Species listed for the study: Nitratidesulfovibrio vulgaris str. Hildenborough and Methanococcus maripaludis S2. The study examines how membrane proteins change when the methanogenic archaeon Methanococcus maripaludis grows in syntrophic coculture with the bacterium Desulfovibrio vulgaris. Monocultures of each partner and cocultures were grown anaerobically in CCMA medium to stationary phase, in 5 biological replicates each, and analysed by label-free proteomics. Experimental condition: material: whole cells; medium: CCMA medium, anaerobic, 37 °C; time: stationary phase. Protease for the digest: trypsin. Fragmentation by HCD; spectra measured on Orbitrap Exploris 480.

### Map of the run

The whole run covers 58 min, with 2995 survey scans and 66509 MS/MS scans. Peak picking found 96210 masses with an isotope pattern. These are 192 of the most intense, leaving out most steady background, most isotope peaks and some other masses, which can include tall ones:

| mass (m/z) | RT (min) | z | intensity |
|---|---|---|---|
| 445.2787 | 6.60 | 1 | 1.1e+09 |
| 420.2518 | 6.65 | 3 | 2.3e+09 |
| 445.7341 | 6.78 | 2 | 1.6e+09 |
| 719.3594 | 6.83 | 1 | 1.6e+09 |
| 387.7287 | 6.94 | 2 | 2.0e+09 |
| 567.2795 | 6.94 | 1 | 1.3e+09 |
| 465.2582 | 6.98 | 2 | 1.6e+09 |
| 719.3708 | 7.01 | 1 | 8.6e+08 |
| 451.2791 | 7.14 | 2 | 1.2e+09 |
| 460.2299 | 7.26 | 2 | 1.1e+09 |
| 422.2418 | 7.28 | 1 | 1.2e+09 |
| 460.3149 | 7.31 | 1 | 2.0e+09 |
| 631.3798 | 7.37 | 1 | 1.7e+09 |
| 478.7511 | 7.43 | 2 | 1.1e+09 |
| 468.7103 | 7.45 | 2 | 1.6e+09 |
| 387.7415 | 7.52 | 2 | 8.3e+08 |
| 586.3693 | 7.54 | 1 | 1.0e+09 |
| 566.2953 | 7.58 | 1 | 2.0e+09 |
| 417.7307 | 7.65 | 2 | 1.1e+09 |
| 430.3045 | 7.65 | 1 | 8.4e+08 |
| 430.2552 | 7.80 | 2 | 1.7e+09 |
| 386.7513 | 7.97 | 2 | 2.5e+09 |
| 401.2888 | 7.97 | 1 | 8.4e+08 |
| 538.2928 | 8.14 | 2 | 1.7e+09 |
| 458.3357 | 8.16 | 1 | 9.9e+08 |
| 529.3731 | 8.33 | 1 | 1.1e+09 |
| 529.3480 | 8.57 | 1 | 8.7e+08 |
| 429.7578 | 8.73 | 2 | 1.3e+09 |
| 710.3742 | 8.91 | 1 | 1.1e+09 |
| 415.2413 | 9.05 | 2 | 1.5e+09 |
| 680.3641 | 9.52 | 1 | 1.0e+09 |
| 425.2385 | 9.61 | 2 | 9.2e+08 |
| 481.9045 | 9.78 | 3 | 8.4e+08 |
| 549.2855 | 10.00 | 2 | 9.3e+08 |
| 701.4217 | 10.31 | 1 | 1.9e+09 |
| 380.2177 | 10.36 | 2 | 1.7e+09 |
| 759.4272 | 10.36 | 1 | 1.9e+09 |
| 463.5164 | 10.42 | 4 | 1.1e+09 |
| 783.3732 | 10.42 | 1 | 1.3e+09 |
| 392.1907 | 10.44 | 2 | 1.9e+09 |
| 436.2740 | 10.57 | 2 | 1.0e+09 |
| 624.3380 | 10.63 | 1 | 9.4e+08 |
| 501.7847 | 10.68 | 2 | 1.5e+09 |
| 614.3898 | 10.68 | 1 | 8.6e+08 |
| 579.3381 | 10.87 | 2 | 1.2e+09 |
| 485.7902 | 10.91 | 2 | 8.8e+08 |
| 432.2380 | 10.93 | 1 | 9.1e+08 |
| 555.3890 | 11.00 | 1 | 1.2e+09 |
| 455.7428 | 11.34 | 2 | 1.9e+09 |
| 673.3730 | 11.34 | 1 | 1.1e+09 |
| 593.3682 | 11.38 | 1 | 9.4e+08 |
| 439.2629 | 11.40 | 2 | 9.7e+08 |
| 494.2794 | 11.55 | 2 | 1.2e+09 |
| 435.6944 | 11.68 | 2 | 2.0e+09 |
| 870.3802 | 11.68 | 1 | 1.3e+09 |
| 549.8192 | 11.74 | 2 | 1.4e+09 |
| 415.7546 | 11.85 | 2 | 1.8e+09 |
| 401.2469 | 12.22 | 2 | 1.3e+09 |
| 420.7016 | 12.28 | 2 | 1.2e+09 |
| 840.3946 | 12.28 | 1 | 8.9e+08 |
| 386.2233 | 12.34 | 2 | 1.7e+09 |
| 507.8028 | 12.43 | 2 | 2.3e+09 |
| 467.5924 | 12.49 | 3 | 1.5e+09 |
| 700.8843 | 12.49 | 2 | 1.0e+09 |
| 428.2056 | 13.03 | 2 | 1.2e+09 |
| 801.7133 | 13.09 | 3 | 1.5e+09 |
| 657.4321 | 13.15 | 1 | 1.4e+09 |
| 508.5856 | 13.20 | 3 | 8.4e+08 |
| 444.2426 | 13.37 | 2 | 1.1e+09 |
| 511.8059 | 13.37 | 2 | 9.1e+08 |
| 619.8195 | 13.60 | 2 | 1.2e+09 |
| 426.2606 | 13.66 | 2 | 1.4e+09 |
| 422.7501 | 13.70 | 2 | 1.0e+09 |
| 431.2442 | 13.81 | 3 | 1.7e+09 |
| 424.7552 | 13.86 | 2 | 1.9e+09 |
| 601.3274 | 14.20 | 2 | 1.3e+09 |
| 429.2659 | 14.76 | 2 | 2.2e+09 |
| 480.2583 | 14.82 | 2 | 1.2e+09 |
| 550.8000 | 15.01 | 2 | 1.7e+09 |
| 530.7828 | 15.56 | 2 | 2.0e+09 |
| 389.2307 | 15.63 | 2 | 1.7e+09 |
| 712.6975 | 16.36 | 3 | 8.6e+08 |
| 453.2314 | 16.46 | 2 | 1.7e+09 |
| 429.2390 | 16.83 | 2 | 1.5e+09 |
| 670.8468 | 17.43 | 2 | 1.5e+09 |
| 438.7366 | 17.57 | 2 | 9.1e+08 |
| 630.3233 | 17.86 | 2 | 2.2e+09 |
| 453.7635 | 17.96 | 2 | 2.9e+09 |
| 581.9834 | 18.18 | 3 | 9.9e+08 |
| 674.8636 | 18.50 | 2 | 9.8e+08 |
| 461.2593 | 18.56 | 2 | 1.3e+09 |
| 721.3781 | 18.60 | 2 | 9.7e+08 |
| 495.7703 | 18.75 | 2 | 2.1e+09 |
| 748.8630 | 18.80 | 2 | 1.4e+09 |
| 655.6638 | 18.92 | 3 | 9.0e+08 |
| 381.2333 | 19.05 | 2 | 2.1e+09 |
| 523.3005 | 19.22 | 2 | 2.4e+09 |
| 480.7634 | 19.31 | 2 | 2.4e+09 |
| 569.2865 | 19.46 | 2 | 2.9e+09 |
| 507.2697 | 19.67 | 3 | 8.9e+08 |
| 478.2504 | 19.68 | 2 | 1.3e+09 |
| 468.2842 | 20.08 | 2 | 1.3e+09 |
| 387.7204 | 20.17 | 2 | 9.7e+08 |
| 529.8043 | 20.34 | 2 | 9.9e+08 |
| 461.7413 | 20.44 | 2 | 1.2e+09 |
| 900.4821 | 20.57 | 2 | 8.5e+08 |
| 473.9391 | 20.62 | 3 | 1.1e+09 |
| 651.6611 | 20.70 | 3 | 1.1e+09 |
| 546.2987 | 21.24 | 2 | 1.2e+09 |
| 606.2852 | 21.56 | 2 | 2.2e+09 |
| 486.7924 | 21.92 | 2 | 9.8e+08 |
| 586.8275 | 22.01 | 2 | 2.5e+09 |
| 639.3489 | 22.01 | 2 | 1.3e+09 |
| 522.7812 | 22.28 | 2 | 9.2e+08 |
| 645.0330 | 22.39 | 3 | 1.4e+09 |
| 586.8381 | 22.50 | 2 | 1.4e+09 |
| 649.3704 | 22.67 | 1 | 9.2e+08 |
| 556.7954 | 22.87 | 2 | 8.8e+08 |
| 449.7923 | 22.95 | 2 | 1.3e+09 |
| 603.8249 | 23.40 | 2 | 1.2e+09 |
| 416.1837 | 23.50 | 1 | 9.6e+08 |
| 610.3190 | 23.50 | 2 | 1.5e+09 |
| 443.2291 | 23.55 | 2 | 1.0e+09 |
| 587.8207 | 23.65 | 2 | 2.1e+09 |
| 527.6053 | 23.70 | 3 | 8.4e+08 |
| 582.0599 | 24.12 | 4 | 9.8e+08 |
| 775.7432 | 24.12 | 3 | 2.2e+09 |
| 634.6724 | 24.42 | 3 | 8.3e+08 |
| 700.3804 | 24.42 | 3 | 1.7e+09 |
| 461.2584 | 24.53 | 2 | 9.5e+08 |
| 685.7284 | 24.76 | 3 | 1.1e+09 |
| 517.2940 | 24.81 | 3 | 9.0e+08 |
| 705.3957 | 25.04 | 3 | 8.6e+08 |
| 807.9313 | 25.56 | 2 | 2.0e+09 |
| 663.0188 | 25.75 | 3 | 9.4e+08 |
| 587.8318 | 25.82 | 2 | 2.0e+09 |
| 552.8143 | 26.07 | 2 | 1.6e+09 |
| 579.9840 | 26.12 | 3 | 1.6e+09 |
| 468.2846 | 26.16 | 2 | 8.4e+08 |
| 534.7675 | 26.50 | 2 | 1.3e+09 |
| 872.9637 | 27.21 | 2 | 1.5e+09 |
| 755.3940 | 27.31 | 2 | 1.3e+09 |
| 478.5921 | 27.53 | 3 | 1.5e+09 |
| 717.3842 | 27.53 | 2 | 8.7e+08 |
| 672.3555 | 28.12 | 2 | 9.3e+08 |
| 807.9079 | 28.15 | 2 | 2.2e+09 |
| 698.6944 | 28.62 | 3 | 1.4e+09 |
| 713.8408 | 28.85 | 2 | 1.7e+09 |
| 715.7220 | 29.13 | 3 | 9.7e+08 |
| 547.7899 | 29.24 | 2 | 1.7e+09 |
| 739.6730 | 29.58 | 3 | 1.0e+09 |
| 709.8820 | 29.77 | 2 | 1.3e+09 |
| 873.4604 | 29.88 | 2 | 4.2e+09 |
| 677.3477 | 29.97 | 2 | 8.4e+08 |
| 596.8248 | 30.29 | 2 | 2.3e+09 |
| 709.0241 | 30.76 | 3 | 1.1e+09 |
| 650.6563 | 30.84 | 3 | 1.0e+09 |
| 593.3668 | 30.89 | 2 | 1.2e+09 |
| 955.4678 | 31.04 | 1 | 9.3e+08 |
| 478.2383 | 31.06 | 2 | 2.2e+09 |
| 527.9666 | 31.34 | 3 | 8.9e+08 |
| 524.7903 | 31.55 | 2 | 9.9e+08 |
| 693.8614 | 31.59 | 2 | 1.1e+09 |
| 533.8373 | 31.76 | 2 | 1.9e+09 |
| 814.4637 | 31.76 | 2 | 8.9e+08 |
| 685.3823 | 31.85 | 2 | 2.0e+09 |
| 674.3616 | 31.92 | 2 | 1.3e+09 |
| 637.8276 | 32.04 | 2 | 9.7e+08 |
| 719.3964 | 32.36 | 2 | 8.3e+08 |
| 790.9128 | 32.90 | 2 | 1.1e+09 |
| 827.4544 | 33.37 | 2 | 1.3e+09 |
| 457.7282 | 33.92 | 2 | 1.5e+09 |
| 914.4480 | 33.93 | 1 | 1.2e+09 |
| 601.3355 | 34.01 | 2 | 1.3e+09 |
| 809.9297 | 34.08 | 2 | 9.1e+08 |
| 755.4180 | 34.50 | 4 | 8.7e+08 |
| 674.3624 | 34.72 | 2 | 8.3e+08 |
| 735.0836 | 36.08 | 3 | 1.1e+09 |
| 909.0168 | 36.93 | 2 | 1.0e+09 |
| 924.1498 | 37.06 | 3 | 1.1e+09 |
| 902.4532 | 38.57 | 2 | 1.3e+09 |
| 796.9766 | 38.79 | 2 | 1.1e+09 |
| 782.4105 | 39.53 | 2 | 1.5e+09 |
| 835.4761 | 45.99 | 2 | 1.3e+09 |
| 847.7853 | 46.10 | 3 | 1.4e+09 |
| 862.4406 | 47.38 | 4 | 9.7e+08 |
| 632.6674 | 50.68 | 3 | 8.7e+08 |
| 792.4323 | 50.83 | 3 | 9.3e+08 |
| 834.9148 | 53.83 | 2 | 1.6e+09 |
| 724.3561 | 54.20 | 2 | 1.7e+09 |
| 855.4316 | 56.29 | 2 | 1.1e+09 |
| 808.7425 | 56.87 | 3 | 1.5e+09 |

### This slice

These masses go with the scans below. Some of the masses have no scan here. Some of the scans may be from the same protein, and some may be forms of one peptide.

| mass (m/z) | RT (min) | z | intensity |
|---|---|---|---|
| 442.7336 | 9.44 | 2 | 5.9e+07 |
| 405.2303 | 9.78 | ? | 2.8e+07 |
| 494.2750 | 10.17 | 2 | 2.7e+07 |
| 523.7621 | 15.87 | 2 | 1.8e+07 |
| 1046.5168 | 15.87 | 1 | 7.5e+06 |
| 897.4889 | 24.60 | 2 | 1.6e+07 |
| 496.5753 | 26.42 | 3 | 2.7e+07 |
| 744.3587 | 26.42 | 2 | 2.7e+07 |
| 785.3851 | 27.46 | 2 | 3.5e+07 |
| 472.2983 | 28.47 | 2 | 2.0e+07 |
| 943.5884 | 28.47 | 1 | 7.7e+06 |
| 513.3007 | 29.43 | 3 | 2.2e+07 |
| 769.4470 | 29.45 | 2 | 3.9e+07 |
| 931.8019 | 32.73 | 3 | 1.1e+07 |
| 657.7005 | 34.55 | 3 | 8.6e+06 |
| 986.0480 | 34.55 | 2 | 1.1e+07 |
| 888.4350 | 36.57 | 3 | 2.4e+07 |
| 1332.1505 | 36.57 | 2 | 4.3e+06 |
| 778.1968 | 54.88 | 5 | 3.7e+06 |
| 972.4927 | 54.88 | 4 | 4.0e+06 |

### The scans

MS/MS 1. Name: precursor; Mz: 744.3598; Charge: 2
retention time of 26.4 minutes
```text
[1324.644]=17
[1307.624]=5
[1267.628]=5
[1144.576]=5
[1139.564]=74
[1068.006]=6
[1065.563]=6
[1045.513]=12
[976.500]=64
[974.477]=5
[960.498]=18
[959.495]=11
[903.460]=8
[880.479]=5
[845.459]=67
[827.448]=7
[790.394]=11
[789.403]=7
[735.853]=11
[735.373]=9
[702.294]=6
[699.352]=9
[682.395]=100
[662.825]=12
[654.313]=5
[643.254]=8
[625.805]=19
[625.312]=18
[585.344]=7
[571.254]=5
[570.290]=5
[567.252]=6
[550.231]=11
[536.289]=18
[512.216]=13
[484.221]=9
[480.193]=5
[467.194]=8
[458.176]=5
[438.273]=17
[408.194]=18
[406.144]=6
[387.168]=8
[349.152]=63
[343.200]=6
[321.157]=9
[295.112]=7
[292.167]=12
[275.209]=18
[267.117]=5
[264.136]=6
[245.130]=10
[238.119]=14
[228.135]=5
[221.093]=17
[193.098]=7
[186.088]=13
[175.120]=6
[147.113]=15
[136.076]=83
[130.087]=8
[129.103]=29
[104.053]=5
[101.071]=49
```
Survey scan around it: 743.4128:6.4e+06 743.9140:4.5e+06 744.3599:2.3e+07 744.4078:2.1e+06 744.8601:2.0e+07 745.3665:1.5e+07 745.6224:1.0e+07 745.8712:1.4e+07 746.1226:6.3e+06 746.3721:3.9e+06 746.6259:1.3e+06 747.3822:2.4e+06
Proposed peptides:
1. YGQYMYPFYKK (confidence 99%)
Protein: Formate acetyltransferase, putative (DVU_2272, Q729S7, Nitratidesulfovibrio vulgaris)
Assignments:
mz,ion
101.071,imm. Q
104.053,imm. M
129.103,y1-H2O+
130.087,y1-NH3+
136.076,imm. Y
147.113,y1+
186.088,internal GQ
193.098,a2+
221.093,b2+
245.130,internal PF
267.117,internal YM-CO
275.209,y2+
292.167,internal YK
295.112,internal YM
321.157,a3+
349.152,b3+
408.194,internal YPF
438.273,y3+
458.176,internal YMY
480.193,internal GQYM
484.221,a4+
512.216,b4+
536.289,internal PFYK
570.290,y8++
571.254,internal YPFY
585.344,y4+
625.805,y9-NH3++
643.254,b5+
654.313,y10-NH3++
662.825,y10++
682.395,y5+
845.459,y6+
976.500,y7+
1139.564,y8+
1267.628,y9+
1307.624,y10-NH3+
1324.644,y10+

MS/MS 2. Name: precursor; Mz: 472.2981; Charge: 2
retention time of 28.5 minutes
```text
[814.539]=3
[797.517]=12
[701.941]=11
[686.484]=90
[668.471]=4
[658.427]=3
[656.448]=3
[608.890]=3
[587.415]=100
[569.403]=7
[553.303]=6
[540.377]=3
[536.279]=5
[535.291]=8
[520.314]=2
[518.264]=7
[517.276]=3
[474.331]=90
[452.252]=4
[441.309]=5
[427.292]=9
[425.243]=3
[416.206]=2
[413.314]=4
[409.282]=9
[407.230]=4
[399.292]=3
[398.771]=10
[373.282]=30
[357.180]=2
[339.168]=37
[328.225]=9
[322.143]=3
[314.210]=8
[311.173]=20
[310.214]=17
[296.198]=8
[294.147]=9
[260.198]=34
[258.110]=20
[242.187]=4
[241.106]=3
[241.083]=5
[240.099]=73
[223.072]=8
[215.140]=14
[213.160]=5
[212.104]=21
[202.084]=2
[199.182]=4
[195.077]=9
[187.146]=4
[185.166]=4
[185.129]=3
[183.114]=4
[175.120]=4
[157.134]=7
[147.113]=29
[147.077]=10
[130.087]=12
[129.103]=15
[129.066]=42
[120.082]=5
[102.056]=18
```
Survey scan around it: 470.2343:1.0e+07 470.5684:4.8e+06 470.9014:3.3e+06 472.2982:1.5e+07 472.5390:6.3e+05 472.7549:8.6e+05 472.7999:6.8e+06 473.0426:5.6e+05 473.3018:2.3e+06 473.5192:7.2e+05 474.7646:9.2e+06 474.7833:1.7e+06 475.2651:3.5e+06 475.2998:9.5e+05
Proposed peptides:
1. EQVLTLLK (confidence 99%)
Protein: Formate acetyltransferase, putative (DVU_2272, Q729S7, Nitratidesulfovibrio vulgaris)
Assignments:
mz,ion
102.056,a1+
129.103,y1-H2O+
130.087,y1-NH3+
147.113,y1+
185.166,internal VL-CO
187.146,internal LT-CO
213.160,internal VL
215.140,internal LT
240.099,b2-H2O+
241.083,b2-NH3+
242.187,y2-H2O+
258.110,b2+
260.198,y2+
296.198,internal VLT-H2O
310.214,internal LTL-H2O
314.210,internal VLT
328.225,internal LTL
339.168,b3-H2O+
357.180,b3+
373.282,y3+
398.771,y7-H2O++
427.292,internal VLTL
441.309,internal LTLL
452.252,b4-H2O+
474.331,y4+
553.303,b5-H2O+
569.403,y5-H2O+
587.415,y5+
668.471,y6-H2O+
686.484,y6+
797.517,y7-NH3+
814.539,y7+

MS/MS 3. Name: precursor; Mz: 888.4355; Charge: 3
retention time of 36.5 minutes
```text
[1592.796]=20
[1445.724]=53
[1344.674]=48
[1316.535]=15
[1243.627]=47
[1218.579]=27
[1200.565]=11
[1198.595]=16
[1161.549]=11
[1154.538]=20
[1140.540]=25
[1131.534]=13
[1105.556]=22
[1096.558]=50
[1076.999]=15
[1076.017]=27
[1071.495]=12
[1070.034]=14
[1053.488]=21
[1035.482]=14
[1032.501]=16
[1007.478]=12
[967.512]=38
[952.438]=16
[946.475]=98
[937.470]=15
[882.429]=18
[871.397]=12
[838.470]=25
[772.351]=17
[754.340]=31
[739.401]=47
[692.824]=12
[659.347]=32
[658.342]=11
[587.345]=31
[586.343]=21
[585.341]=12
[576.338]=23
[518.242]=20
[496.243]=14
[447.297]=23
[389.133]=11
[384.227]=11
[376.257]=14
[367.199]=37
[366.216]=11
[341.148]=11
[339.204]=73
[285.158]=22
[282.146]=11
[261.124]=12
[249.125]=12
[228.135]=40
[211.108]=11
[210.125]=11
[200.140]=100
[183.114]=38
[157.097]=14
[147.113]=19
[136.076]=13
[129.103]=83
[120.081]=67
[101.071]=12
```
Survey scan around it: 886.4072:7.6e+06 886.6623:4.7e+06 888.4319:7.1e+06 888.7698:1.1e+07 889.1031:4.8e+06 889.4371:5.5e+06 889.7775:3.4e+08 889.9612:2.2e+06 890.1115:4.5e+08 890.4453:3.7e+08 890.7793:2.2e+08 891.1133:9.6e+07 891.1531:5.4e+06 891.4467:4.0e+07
Proposed peptides:
1. QVGVESGDPTTFTTFEEVYEATKK (confidence 99%)
Protein: Formate acetyltransferase, putative (DVU_2272, Q729S7, Nitratidesulfovibrio vulgaris)
Assignments:
mz,ion
101.071,a1+
120.081,imm. F
129.103,y1-H2O+
136.076,imm. Y
147.113,y1+
157.097,internal VG
200.140,a2+
210.125,b2-H2O+
211.108,b2-NH3+
228.135,b2+
249.125,internal TF
285.158,b3+
366.216,b4-H2O+
367.199,b4-NH3+
376.257,y3+
384.227,b4+
389.133,internal ESGD
447.297,y4+
496.243,b5-NH3+
576.338,y5+
739.401,y6+
754.340,b8-H2O+
772.351,b8+
838.470,y7+
882.429,prec-H2O+++
937.470,y16-H2O++
946.475,y16++
952.438,b10-H2O+
967.512,y8+
1032.501,y18++
1053.488,b11-H2O+
1071.495,b11+
1076.017,y19++
1096.558,y9+
1131.534,y20-H2O++
1140.540,y20++
1200.565,b12-H2O+
1218.579,b12+
1243.627,y10+
1344.674,y11+
1445.724,y12+
1592.796,y13+

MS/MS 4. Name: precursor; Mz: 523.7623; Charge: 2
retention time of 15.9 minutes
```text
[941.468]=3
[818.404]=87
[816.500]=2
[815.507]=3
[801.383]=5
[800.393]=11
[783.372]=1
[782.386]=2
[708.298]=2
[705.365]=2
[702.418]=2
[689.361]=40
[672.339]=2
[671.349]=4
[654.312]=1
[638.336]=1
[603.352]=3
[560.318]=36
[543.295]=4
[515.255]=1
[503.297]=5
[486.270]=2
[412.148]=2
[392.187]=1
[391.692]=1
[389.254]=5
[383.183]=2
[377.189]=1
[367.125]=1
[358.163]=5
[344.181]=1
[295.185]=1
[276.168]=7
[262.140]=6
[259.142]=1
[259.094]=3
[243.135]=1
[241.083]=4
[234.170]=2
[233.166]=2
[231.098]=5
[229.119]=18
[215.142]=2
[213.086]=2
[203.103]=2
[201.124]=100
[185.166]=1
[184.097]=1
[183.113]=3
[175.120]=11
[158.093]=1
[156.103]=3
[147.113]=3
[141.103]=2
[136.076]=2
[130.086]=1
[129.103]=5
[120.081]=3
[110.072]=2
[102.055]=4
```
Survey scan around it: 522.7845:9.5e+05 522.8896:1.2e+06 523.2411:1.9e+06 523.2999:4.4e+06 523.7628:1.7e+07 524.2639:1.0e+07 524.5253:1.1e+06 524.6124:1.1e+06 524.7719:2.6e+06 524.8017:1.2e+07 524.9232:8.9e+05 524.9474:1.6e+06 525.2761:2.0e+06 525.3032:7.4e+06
Proposed peptides:
1. DIEEGNLTR (confidence 99%)
Protein: Formate acetyltransferase, putative (DVU_2272, Q729S7, Nitratidesulfovibrio vulgaris)
Assignments:
mz,ion
102.055,imm. E
158.093,y1-NH3+
175.120,y1+
201.124,a2+
215.142,internal LT
229.119,b2+
231.098,internal EE-CO
241.083,internal EE-H2O
243.135,internal IE
259.094,internal EE
259.142,y2-NH3+
276.168,y2+
358.163,b3+
389.254,y3+
486.270,y4-NH3+
503.297,y4+
543.295,y5-NH3+
560.318,y5+
671.349,y6-H2O+
672.339,y6-NH3+
689.361,y6+
800.393,y7-H2O+
801.383,y7-NH3+
818.404,y7+

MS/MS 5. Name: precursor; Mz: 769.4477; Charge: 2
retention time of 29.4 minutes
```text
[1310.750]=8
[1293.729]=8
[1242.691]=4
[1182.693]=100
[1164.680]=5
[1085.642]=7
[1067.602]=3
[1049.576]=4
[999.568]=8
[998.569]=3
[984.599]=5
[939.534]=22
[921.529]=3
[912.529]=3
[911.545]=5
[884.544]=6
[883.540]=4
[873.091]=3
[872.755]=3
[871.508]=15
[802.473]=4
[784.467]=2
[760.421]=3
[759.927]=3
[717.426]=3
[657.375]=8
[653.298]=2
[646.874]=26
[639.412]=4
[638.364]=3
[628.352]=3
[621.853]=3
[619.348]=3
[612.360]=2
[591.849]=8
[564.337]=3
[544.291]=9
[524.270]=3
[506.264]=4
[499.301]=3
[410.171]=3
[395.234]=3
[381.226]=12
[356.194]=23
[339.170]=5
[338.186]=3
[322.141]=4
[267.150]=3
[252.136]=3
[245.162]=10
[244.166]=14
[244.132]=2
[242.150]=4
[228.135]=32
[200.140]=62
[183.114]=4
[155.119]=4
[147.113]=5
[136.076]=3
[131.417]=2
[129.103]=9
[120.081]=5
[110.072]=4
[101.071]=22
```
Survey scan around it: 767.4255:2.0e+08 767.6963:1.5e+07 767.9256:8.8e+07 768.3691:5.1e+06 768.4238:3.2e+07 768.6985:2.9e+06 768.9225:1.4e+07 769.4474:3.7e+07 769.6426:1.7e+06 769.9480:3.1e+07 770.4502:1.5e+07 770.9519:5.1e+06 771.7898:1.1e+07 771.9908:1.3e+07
Proposed peptides:
1. NIQPTLTLLYHPK (confidence 99%)
Protein: Formate acetyltransferase, putative (DVU_2272, Q729S7, Nitratidesulfovibrio vulgaris)
Assignments:
mz,ion
101.071,imm. Q
110.072,imm. H
129.103,y1-H2O+
136.076,imm. Y
147.113,y1+
200.140,a2+
228.135,b2+
242.150,internal IQ
244.166,y2+
338.186,b3-H2O+
339.170,b3-NH3+
356.194,b3+
381.226,y3+
544.291,y4+
591.849,y10++
639.412,internal PTLTLL
646.874,y11-H2O++
657.375,y5+
871.508,y7+
984.599,y8+
1085.642,y9+
1164.680,y10-H2O+
1182.693,y10+
1293.729,y11-NH3+
1310.750,y11+
Probable co-eluting peptide: FFDKDLGTIGGIPR (2+), giving b3+ 410.171, y5+ 499.301, b5+ 653.298, y9+ 883.540, y10+ 998.569

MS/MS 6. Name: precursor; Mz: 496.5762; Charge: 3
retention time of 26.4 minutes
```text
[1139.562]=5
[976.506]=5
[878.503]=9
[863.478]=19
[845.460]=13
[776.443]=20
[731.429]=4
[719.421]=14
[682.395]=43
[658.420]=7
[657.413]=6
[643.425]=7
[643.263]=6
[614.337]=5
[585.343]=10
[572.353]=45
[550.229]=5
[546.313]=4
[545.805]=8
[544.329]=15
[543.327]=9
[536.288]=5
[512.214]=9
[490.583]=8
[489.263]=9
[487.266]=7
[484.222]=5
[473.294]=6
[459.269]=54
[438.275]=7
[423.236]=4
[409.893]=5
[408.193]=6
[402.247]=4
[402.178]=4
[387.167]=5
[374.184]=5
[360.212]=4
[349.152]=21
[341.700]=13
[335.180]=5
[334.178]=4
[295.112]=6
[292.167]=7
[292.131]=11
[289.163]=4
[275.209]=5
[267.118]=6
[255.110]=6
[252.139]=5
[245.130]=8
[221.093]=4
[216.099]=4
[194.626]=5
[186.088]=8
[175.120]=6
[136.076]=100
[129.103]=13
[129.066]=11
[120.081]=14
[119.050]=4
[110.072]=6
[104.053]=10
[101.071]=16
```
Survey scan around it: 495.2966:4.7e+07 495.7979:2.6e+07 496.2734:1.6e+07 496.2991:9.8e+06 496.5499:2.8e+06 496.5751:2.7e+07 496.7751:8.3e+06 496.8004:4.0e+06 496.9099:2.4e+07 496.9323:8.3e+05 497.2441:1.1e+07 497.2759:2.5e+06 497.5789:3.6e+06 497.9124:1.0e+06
Same neutral mass as scan 1, at another charge and at about the same time. Recurring here: scan 1's b5+, y2+, y3+, y4+, y5+, y6+, y7+ and y8+.
Proposed peptides:
1. YGQYMYPFYKK (confidence 99%)
Protein: Formate acetyltransferase, putative (DVU_2272, Q729S7, Nitratidesulfovibrio vulgaris)
Assignments:
mz,ion
101.071,imm. Q
104.053,imm. M
120.081,imm. F
129.103,y1-H2O+
136.076,imm. Y
221.093,b2+
275.209,y2+
341.700,y5++
349.152,b3+
408.193,internal YPF
423.236,y6++
438.275,y3+
484.222,a4+
512.214,b4+
536.288,internal PFYK
585.343,y4+
643.263,b5+
682.395,y5+
845.460,y6+
976.506,y7+
1139.562,y8+
Probable co-eluting peptide: GASGFLGLNR (2+), giving b2+ 129.066, y1+ 175.120, b3+ 216.099, y2+ 289.163, y3+ 402.247, y4+ 459.269, y5+ 572.353, y6+ 719.421, y7+ 776.443, y8+ 863.478

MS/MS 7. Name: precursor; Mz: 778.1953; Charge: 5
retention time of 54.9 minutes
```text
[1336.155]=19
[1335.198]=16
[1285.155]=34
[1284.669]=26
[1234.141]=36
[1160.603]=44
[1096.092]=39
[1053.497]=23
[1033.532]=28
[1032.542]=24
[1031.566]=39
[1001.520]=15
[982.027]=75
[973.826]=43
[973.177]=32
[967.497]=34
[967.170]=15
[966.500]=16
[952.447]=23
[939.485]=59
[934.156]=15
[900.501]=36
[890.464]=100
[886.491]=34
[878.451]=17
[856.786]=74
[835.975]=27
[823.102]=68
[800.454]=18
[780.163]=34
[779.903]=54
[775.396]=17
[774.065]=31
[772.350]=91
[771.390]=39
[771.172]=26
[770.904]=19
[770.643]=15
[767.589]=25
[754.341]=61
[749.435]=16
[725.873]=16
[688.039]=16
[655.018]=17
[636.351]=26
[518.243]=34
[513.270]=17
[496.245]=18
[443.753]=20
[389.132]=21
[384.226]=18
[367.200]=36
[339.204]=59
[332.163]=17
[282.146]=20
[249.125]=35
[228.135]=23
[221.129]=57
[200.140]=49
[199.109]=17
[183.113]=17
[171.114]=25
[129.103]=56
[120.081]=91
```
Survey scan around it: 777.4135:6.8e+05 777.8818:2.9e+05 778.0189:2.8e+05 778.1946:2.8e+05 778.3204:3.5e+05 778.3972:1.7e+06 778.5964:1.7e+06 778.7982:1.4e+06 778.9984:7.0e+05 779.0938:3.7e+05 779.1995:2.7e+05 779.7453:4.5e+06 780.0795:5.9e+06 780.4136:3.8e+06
Relative to scan 3, this peptide measures about 1223.66 Da heavier. The peaks in common include scan 3's b2+, b4+ and b8+.
Proposed peptides:
1. QVGVESGDPTTFTTFEEVYEATKKQLDHLFNISR (confidence 99%)
Protein: Formate acetyltransferase, putative (DVU_2272, Q729S7, Nitratidesulfovibrio vulgaris)
Assignments:
mz,ion
120.081,imm. F
171.114,internal PT-CO
199.109,internal PT
200.140,a2+
221.129,internal TF-CO
228.135,b2+
249.125,internal TF
367.200,b4-NH3+
384.226,b4+
389.132,internal ESGD
443.753,y7++
496.245,b5-NH3+
513.270,b5+
636.351,y5+
655.018,y16+++
688.039,y17+++
749.435,y6+
754.341,b8-H2O+
772.350,b8+
774.065,y19+++
800.454,y13++
823.102,y20+++
835.975,y14++
856.786,y21+++
886.491,y7+
890.464,y22+++
900.501,y15++
939.485,y23+++
952.447,b10-H2O+
973.177,y24+++
982.027,y16++
1001.520,y8+
1031.566,y17++
1053.497,b11-H2O+
1096.092,y18++
1160.603,y19++
1234.141,y20++
1284.669,y21++
1335.198,y22++

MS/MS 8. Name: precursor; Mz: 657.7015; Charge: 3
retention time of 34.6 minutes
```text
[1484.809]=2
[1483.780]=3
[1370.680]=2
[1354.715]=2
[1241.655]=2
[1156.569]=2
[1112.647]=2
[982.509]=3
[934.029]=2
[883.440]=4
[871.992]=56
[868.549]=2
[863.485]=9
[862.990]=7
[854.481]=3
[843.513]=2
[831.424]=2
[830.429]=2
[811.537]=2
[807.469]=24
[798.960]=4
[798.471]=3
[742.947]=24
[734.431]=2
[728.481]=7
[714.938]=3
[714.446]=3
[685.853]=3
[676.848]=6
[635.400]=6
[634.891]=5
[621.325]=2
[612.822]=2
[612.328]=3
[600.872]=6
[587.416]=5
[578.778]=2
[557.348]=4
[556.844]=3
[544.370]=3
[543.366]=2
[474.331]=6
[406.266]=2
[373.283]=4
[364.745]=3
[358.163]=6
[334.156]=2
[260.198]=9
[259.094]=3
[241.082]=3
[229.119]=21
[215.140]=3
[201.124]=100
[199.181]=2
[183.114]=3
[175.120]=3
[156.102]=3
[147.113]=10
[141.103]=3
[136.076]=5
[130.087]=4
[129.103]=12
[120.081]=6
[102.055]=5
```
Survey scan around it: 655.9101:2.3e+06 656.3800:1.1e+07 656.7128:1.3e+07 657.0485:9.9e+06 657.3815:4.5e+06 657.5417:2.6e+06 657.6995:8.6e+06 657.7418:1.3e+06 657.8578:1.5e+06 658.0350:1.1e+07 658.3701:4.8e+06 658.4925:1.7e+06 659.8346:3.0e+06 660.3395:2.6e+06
Compared with scan 2, this peptide measures about 1027.50 Da heavier. Shared peaks include scan 2's y1+, y2+, y3+, y4+ and y5+.
Proposed peptides:
1. DIEEGNLTREQVLTLLK (confidence 99%)
Protein: Formate acetyltransferase, putative (DVU_2272, Q729S7, Nitratidesulfovibrio vulgaris)
Assignments:
mz,ion
102.055,imm. E
129.103,y1-H2O+
130.087,y1-NH3+
147.113,y1+
201.124,a2+
215.140,internal LT
229.119,b2+
241.082,internal EE-H2O
259.094,internal EE
260.198,y2+
358.163,b3+
373.283,y3+
474.331,y4+
587.416,y5+
600.872,y10++
734.431,y13-NH3++
742.947,y13++
798.471,y14-H2O++
798.960,y14-NH3++
807.469,y14++
862.990,y15-H2O++
863.485,y15-H2O++ iso1
871.992,y15++

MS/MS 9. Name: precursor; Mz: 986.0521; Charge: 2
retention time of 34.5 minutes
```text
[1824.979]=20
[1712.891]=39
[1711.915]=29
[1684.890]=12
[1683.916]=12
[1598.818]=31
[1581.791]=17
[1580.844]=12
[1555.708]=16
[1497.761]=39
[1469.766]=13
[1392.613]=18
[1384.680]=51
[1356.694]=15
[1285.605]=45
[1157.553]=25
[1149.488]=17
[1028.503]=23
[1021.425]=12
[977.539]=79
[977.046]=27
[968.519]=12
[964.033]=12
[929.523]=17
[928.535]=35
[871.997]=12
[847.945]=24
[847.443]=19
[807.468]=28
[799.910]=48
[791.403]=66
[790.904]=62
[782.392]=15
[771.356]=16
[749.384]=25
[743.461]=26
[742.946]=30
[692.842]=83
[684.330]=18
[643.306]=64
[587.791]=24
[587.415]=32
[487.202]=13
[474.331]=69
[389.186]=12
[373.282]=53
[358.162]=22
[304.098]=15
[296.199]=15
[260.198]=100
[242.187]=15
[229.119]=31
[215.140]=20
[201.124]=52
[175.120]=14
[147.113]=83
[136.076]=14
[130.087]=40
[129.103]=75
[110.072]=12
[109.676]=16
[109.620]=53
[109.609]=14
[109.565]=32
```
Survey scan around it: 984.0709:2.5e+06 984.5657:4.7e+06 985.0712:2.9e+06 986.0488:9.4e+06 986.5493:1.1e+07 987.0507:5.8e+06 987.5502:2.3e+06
The same neutral mass as scan 8, at another charge and at about the same time. Shared peaks include scan 8's y1+, y2+, y3+, y4+, y5+, y13++, y14++ and y15++.
Proposed peptides:
1. DIEEGNLTREQVLTLLK (confidence 99%)
Protein: Formate acetyltransferase, putative (DVU_2272, Q729S7, Nitratidesulfovibrio vulgaris)
Assignments:
mz,ion
129.103,y1-H2O+
130.087,y1-NH3+
147.113,y1+
201.124,a2+
215.140,internal LT
229.119,b2+
242.187,y2-H2O+
260.198,y2+
358.162,b3+
373.282,y3+
474.331,y4+
487.202,b4+
587.415,y5+
643.306,b11++
684.330,b12-NH3++
692.842,b12++
742.946,y13++
749.384,b13++
771.356,b7+
790.904,b14-H2O++
791.403,b14-H2O++ iso1
799.910,b14++
807.468,y14++
847.443,b15-H2O++
847.945,b15-NH3++
871.997,y15++
928.535,y16++
977.046,prec-H2O++
977.539,prec-NH3++
1028.503,b9+
1157.553,b10+
1285.605,b11+
1384.680,b12+
1469.766,a13+
1497.761,b13+
1581.791,b14-NH3+
1598.818,b14+
1824.979,b16+

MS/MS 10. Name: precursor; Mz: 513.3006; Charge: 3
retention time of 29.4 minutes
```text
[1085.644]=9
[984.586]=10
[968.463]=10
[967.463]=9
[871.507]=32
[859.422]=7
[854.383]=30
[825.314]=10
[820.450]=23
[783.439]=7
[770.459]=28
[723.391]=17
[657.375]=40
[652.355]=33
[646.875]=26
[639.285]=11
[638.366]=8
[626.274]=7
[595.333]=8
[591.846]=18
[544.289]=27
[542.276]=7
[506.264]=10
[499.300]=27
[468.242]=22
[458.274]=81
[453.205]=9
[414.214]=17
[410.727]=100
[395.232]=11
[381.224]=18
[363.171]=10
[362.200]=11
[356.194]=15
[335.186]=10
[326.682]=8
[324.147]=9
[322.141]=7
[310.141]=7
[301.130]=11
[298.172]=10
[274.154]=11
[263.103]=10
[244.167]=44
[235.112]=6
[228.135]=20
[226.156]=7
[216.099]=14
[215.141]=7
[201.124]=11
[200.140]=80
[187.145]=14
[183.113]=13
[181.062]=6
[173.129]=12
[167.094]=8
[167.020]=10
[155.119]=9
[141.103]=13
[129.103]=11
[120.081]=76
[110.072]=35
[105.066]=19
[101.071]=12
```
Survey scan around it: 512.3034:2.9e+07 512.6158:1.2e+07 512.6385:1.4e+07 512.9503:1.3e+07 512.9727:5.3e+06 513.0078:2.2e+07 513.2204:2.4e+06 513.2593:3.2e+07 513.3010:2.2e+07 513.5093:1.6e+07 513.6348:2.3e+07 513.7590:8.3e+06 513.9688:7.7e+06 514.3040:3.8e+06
Same neutral mass as scan 5, at another charge and at about the same time. The peaks in common include scan 5's y2+, y3+, y4+, y5+, y7+, y8+, y9+ and y10++.
Proposed peptides:
1. NIQPTLTLLYHPK (confidence 99%)
Protein: Formate acetyltransferase, putative (DVU_2272, Q729S7, Nitratidesulfovibrio vulgaris)
Assignments:
mz,ion
101.071,imm. Q
110.072,imm. H
129.103,y1-H2O+
200.140,a2+
226.156,y2-H2O+
228.135,b2+
244.167,y2+
356.194,b3+
381.224,y3+
414.214,internal LYH
544.289,y4+
591.846,y10++
646.875,y11-H2O++
657.375,y5+
770.459,y6+
871.507,y7+
984.586,y8+
1085.644,y9+
Probable co-eluting peptide: SQWHSLDLFDPAGHPVSR (4+), giving b2+ 216.099, y4+ 458.274, y5+ 595.333, b5+ 626.274, y6+ 652.355, y7+ 723.391, y8+ 820.450, b7+ 854.383, b8+ 967.463

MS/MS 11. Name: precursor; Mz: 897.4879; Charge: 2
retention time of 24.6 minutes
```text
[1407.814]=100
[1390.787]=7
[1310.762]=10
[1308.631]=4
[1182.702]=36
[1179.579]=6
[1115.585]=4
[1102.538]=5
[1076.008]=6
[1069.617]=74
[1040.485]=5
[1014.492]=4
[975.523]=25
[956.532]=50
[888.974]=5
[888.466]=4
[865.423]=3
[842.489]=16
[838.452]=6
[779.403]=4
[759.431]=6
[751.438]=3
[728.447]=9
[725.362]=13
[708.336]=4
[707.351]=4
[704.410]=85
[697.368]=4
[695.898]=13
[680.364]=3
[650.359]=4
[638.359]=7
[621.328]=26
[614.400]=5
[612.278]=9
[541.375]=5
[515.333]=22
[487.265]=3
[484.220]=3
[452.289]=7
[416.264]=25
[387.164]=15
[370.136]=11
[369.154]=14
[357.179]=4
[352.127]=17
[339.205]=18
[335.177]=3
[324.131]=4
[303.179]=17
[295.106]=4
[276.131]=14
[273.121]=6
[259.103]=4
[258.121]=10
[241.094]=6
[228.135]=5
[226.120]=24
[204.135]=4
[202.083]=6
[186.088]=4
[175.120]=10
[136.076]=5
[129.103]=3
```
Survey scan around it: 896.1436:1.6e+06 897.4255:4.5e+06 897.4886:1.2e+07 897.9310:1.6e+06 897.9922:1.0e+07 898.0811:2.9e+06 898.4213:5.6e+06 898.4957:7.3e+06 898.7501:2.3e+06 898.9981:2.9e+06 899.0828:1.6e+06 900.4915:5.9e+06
Proposed peptides:
1. GGSGQPQILNNNVVIQR (confidence 99%)
Protein: Formate acetyltransferase, putative (DVU_2272, Q729S7, Nitratidesulfovibrio vulgaris)
Assignments:
mz,ion
175.120,y1+
186.088,internal GQ
202.083,b3+
226.120,internal QP
241.094,b4-H2O+
259.103,b4+
273.121,internal SGQ
303.179,y2+
339.205,internal PQI
369.154,b5-H2O+
370.136,b5-NH3+
387.164,b5+
416.264,y3+
452.289,internal PQIL
484.220,b6+
515.333,y4+
612.278,b7+
614.400,y5+
695.898,y12-NH3++
697.368,a8+
704.410,y12++
707.351,b8-H2O+
708.336,b8-NH3+
725.362,b8+
728.447,y6+
838.452,b9+
842.489,y7+
888.974,prec-NH3++
956.532,y8+
1069.617,y9+
1182.702,y10+
1310.762,y11+
1390.787,y12-NH3+
1407.814,y12+
Probable co-eluting peptide: LNEEEGM[Oxidation]PVETTLMGK (2+), giving y2+ 204.135, b2+ 228.135, y3+ 335.177, b3+ 357.179, y6+ 650.359, y7+ 779.403, y9+ 975.523, y11+ 1179.579, y12+ 1308.631

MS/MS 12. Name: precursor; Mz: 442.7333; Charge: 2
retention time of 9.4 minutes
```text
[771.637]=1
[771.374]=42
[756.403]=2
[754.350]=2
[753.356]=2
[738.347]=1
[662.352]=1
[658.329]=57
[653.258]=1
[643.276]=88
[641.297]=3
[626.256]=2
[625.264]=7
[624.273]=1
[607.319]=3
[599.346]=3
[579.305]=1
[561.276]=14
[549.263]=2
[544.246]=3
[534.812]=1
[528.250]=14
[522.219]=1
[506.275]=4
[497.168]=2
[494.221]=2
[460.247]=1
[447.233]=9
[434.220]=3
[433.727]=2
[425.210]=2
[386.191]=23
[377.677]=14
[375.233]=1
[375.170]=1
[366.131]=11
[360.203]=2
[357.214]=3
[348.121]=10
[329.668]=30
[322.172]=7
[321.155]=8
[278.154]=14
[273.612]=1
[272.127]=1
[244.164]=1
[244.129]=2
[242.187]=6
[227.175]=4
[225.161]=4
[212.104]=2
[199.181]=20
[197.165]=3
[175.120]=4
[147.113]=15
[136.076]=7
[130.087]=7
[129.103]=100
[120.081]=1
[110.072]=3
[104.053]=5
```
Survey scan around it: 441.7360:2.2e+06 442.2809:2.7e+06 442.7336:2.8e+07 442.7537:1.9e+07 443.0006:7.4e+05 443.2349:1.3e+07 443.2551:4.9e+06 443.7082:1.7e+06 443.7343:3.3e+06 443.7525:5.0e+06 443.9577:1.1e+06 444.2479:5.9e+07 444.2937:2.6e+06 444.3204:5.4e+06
Proposed peptides:
1. LKDSYMK (confidence 99%)
Protein: Formate acetyltransferase, putative (DVU_2272, Q729S7, Nitratidesulfovibrio vulgaris)
Assignments:
mz,ion
104.053,imm. M
129.103,y1-H2O+
130.087,y1-NH3+
136.076,imm. Y
147.113,y1+
225.161,b2-NH3+
242.187,b2+
244.129,internal KD
278.154,y2+
348.121,internal DSY-H2O
357.214,b3+
366.131,internal DSY
377.677,y6-NH3++
386.191,y6++
433.727,prec-H2O++
434.220,prec-NH3++
497.168,internal DSYM
528.250,y4+
625.264,y5-H2O+
626.256,y5-NH3+
643.276,y5+
738.347,b6+
753.356,y6-H2O+
754.350,y6-NH3+
771.374,y6+

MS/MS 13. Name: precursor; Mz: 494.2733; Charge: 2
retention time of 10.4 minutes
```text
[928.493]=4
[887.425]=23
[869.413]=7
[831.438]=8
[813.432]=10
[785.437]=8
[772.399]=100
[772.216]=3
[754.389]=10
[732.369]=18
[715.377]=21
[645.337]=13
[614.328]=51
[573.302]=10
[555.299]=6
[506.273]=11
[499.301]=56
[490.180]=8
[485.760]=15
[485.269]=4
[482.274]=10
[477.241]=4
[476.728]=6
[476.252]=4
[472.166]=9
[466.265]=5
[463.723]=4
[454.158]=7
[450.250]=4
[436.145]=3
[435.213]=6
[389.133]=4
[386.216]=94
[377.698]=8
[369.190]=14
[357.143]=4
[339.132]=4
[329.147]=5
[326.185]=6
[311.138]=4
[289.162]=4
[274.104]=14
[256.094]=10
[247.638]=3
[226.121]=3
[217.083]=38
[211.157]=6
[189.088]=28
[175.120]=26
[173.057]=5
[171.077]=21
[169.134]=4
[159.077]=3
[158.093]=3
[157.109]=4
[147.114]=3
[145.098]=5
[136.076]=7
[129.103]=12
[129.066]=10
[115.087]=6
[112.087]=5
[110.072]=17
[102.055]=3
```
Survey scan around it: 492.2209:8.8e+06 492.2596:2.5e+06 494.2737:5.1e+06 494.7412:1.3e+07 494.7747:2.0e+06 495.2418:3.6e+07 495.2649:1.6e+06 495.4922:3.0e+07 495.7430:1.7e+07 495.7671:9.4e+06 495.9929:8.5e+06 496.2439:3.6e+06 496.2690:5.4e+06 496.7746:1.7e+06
Proposed peptides:
1. RVPEYPAR (confidence 99%)
Protein: Formate acetyltransferase, putative (DVU_2272, Q729S7, Nitratidesulfovibrio vulgaris)
Assignments:
mz,ion
102.055,imm. E
112.087,imm. R-NH3
136.076,imm. Y
157.109,y1-H2O+
158.093,y1-NH3+
175.120,y1+
326.185,y3-NH3+
482.274,b4+
485.269,prec-H2O++
485.760,prec-NH3++
506.273,y4+
645.337,b5+
732.369,y6+
785.437,a7+
813.432,b7+
831.438,y7+
Probable co-eluting peptide: TDGTDIPNR (2+), giving b2+ 217.083, b3+ 274.104, y2+ 289.162, y3+ 386.216, b5+ 490.180, y4+ 499.301, y5+ 614.328, y6+ 715.377, y7+ 772.399, y8+ 887.425

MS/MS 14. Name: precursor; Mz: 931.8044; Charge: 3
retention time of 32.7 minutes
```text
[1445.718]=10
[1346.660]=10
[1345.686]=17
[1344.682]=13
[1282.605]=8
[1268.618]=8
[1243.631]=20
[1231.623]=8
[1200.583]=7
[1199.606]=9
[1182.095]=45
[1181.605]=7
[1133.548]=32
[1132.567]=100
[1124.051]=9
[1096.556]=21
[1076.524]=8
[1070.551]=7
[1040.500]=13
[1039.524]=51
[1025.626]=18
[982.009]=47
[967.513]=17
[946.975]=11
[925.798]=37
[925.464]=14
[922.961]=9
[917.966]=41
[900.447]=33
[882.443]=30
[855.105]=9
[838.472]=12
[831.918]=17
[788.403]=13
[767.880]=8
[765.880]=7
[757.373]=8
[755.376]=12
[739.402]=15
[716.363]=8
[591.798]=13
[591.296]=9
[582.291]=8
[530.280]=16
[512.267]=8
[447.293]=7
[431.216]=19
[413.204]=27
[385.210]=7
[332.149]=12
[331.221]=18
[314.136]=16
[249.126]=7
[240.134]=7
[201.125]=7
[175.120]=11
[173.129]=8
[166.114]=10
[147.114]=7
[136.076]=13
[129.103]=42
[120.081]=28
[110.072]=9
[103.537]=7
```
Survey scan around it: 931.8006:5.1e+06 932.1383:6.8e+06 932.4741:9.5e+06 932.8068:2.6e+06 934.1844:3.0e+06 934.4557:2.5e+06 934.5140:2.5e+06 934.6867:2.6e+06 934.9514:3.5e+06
Proposed peptides:
1. KQVGVESGDPTTFTTFEEVYEATKK at M+2 (confidence 90%)
Protein: Formate acetyltransferase, putative (DVU_2272, Q729S7, Nitratidesulfovibrio vulgaris)
Assignments:
mz,ion
120.081,imm. F
129.103,y1-H2O+
136.076,imm. Y
147.114,y1+
240.134,b2-NH3+
314.136,internal DPT
385.210,internal VGVE
447.293,y4+
591.296,b12-H2O++
591.798,b12-NH3++
739.402,y6+
765.880,b15-H2O++
838.472,y7+
882.443,b9-H2O+
900.447,b9+
925.464,prec-NH3+++
925.798,prec-NH3+++ iso1
967.513,y8+
1096.556,y9+
1199.606,b12+
1243.631,y10+
1344.682,y11+
1345.686,y11+ iso1
1346.660,b13+
1445.718,y12+

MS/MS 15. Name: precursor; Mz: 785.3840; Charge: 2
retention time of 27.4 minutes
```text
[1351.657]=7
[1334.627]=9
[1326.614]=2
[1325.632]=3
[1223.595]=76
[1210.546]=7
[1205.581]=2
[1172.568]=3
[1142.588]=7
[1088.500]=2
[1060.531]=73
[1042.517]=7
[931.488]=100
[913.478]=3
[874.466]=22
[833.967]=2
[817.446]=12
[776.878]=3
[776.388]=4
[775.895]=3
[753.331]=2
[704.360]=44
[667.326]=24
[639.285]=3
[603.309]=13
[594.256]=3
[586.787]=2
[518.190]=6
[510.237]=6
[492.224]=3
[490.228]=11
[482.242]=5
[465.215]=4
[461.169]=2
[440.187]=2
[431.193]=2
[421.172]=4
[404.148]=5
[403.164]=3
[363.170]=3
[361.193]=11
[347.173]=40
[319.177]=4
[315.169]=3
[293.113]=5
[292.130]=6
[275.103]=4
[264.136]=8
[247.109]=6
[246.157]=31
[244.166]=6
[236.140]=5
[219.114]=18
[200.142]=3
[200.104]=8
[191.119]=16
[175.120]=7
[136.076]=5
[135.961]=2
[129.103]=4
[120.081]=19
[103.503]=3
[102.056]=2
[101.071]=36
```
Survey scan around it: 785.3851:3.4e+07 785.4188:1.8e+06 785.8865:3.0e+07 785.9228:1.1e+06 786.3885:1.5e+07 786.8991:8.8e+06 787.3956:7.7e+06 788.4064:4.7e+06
Proposed peptides:
1. FAQYEGGITLEDAR (confidence 99%)
Protein: Formate acetyltransferase, putative (DVU_2272, Q729S7, Nitratidesulfovibrio vulgaris)
Assignments:
mz,ion
101.071,imm. Q
102.056,imm. E
120.081,imm. F
136.076,imm. Y
175.120,y1+
191.119,a2+
200.104,internal AQ
219.114,b2+
246.157,y2+
264.136,internal QY-CO
275.103,internal YE-H2O
292.130,internal QY
293.113,internal YE
319.177,a3+
347.173,b3+
363.170,internal AQY
403.164,internal QYE-H2O
421.172,internal QYE
482.242,a4+
490.228,y4+
492.224,b4-H2O+
510.237,b4+
603.309,y5+
639.285,b5+
667.326,y12-H2O++
704.360,y6+
753.331,b7+
776.878,prec-NH3++
817.446,y7+
874.466,y8+
913.478,y9-H2O+
931.488,y9+
1042.517,y10-H2O+
1060.531,y10+
1205.581,y11-H2O+
1223.595,y11+
1334.627,y12-NH3+
1351.657,y12+

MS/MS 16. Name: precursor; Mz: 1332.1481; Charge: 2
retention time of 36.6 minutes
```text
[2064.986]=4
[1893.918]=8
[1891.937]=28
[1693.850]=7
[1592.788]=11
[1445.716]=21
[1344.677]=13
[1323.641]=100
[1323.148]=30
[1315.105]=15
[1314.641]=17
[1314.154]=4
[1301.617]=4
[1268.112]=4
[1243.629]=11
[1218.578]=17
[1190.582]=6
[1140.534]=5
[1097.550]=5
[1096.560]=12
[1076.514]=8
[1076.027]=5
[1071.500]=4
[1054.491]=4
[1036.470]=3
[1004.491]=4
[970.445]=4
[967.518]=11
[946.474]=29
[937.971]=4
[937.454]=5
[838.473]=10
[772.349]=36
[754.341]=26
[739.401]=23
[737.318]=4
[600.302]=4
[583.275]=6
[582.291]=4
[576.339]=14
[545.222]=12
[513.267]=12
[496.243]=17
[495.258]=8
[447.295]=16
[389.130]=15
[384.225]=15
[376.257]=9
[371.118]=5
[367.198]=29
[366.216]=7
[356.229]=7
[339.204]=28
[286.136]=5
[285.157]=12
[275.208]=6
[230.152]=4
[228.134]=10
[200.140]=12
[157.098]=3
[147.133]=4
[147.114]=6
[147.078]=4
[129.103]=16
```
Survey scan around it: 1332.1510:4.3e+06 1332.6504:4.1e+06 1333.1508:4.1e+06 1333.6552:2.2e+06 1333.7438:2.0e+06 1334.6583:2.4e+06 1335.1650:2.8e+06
Same neutral mass as scan 3, in a different charge state and at about the same time. Recurring here: that scan's y9+, y10+, y11+, y12+, y13+, y16++, y19++ and y20++.
Proposed peptides:
1. QVGVESGDPTTFTTFEEVYEATKK (confidence 99%)
Protein: Formate acetyltransferase, putative (DVU_2272, Q729S7, Nitratidesulfovibrio vulgaris)
Assignments:
mz,ion
129.103,y1-H2O+
147.114,y1+
157.098,internal VG
200.140,a2+
228.134,b2+
230.152,internal TK
275.208,y2+
285.157,b3+
356.229,a4+
366.216,b4-H2O+
367.198,b4-NH3+
376.257,y3+
384.225,b4+
389.130,internal ESGD
447.295,y4+
495.258,b5-H2O+
496.243,b5-NH3+
513.267,b5+
576.339,y5+
582.291,b6-H2O+
583.275,b6-NH3+
600.302,b6+
739.401,y6+
754.341,b8-H2O+
772.349,b8+
838.473,y7+
937.454,y16-H2O++
937.971,y16-NH3++
946.474,y16++
967.518,y8+
970.445,b10+
1071.500,b11+
1076.027,y19++
1096.560,y9+
1140.534,y20++
1218.578,b12+
1243.629,y10+
1268.112,y23++
1301.617,b13-H2O+
1323.148,prec-H2O++
1323.641,prec-NH3++
1344.677,y11+
1445.716,y12+
1592.788,y13+
1693.850,y14+
1891.937,y16+

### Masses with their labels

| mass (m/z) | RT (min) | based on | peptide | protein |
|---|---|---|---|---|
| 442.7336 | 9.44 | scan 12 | LKDSYMK | Formate acetyltransferase, putative (Q729S7) |
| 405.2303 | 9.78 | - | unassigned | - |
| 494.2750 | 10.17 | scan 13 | RVPEYPAR | Formate acetyltransferase, putative (Q729S7) |
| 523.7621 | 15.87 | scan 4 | DIEEGNLTR | Formate acetyltransferase, putative (Q729S7) |
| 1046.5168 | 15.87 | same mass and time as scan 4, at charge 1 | DIEEGNLTR | Formate acetyltransferase, putative (Q729S7) |
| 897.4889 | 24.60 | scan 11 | GGSGQPQILNNNVVIQR | Formate acetyltransferase, putative (Q729S7) |
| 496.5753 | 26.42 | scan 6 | YGQYMYPFYKK | Formate acetyltransferase, putative (Q729S7) |
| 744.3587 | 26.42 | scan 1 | YGQYMYPFYKK | Formate acetyltransferase, putative (Q729S7) |
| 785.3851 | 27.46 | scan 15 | FAQYEGGITLEDAR | Formate acetyltransferase, putative (Q729S7) |
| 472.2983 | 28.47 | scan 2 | EQVLTLLK | Formate acetyltransferase, putative (Q729S7) |
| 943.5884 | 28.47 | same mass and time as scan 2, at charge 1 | EQVLTLLK | Formate acetyltransferase, putative (Q729S7) |
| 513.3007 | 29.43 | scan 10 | NIQPTLTLLYHPK | Formate acetyltransferase, putative (Q729S7) |
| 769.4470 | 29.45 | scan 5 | NIQPTLTLLYHPK | Formate acetyltransferase, putative (Q729S7) |
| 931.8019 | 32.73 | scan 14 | KQVGVESGDPTTFTTFEEVYEATKK at M+2 | Formate acetyltransferase, putative (Q729S7) |
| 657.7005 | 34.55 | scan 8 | DIEEGNLTREQVLTLLK | Formate acetyltransferase, putative (Q729S7) |
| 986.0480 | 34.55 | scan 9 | DIEEGNLTREQVLTLLK | Formate acetyltransferase, putative (Q729S7) |
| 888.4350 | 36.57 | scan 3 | QVGVESGDPTTFTTFEEVYEATKK | Formate acetyltransferase, putative (Q729S7) |
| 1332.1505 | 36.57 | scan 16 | QVGVESGDPTTFTTFEEVYEATKK | Formate acetyltransferase, putative (Q729S7) |
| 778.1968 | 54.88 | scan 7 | QVGVESGDPTTFTTFEEVYEATKKQLDHLFNISR | Formate acetyltransferase, putative (Q729S7) |
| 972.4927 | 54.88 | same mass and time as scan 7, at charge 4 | QVGVESGDPTTFTTFEEVYEATKKQLDHLFNISR | Formate acetyltransferase, putative (Q729S7) |

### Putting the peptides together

- Scans 1, 2, 3, 4, 5, 6, 7, 8, 9, 10, 11, 12, 13, 14, 15 and 16: 12 peptides of Formate acetyltransferase, putative (DVU_2272, Q729S7, Nitratidesulfovibrio vulgaris). These scans cover residues 269-276, 306-333, 391-410, 418-434, 439-452 and 497-531 of its 817 residues.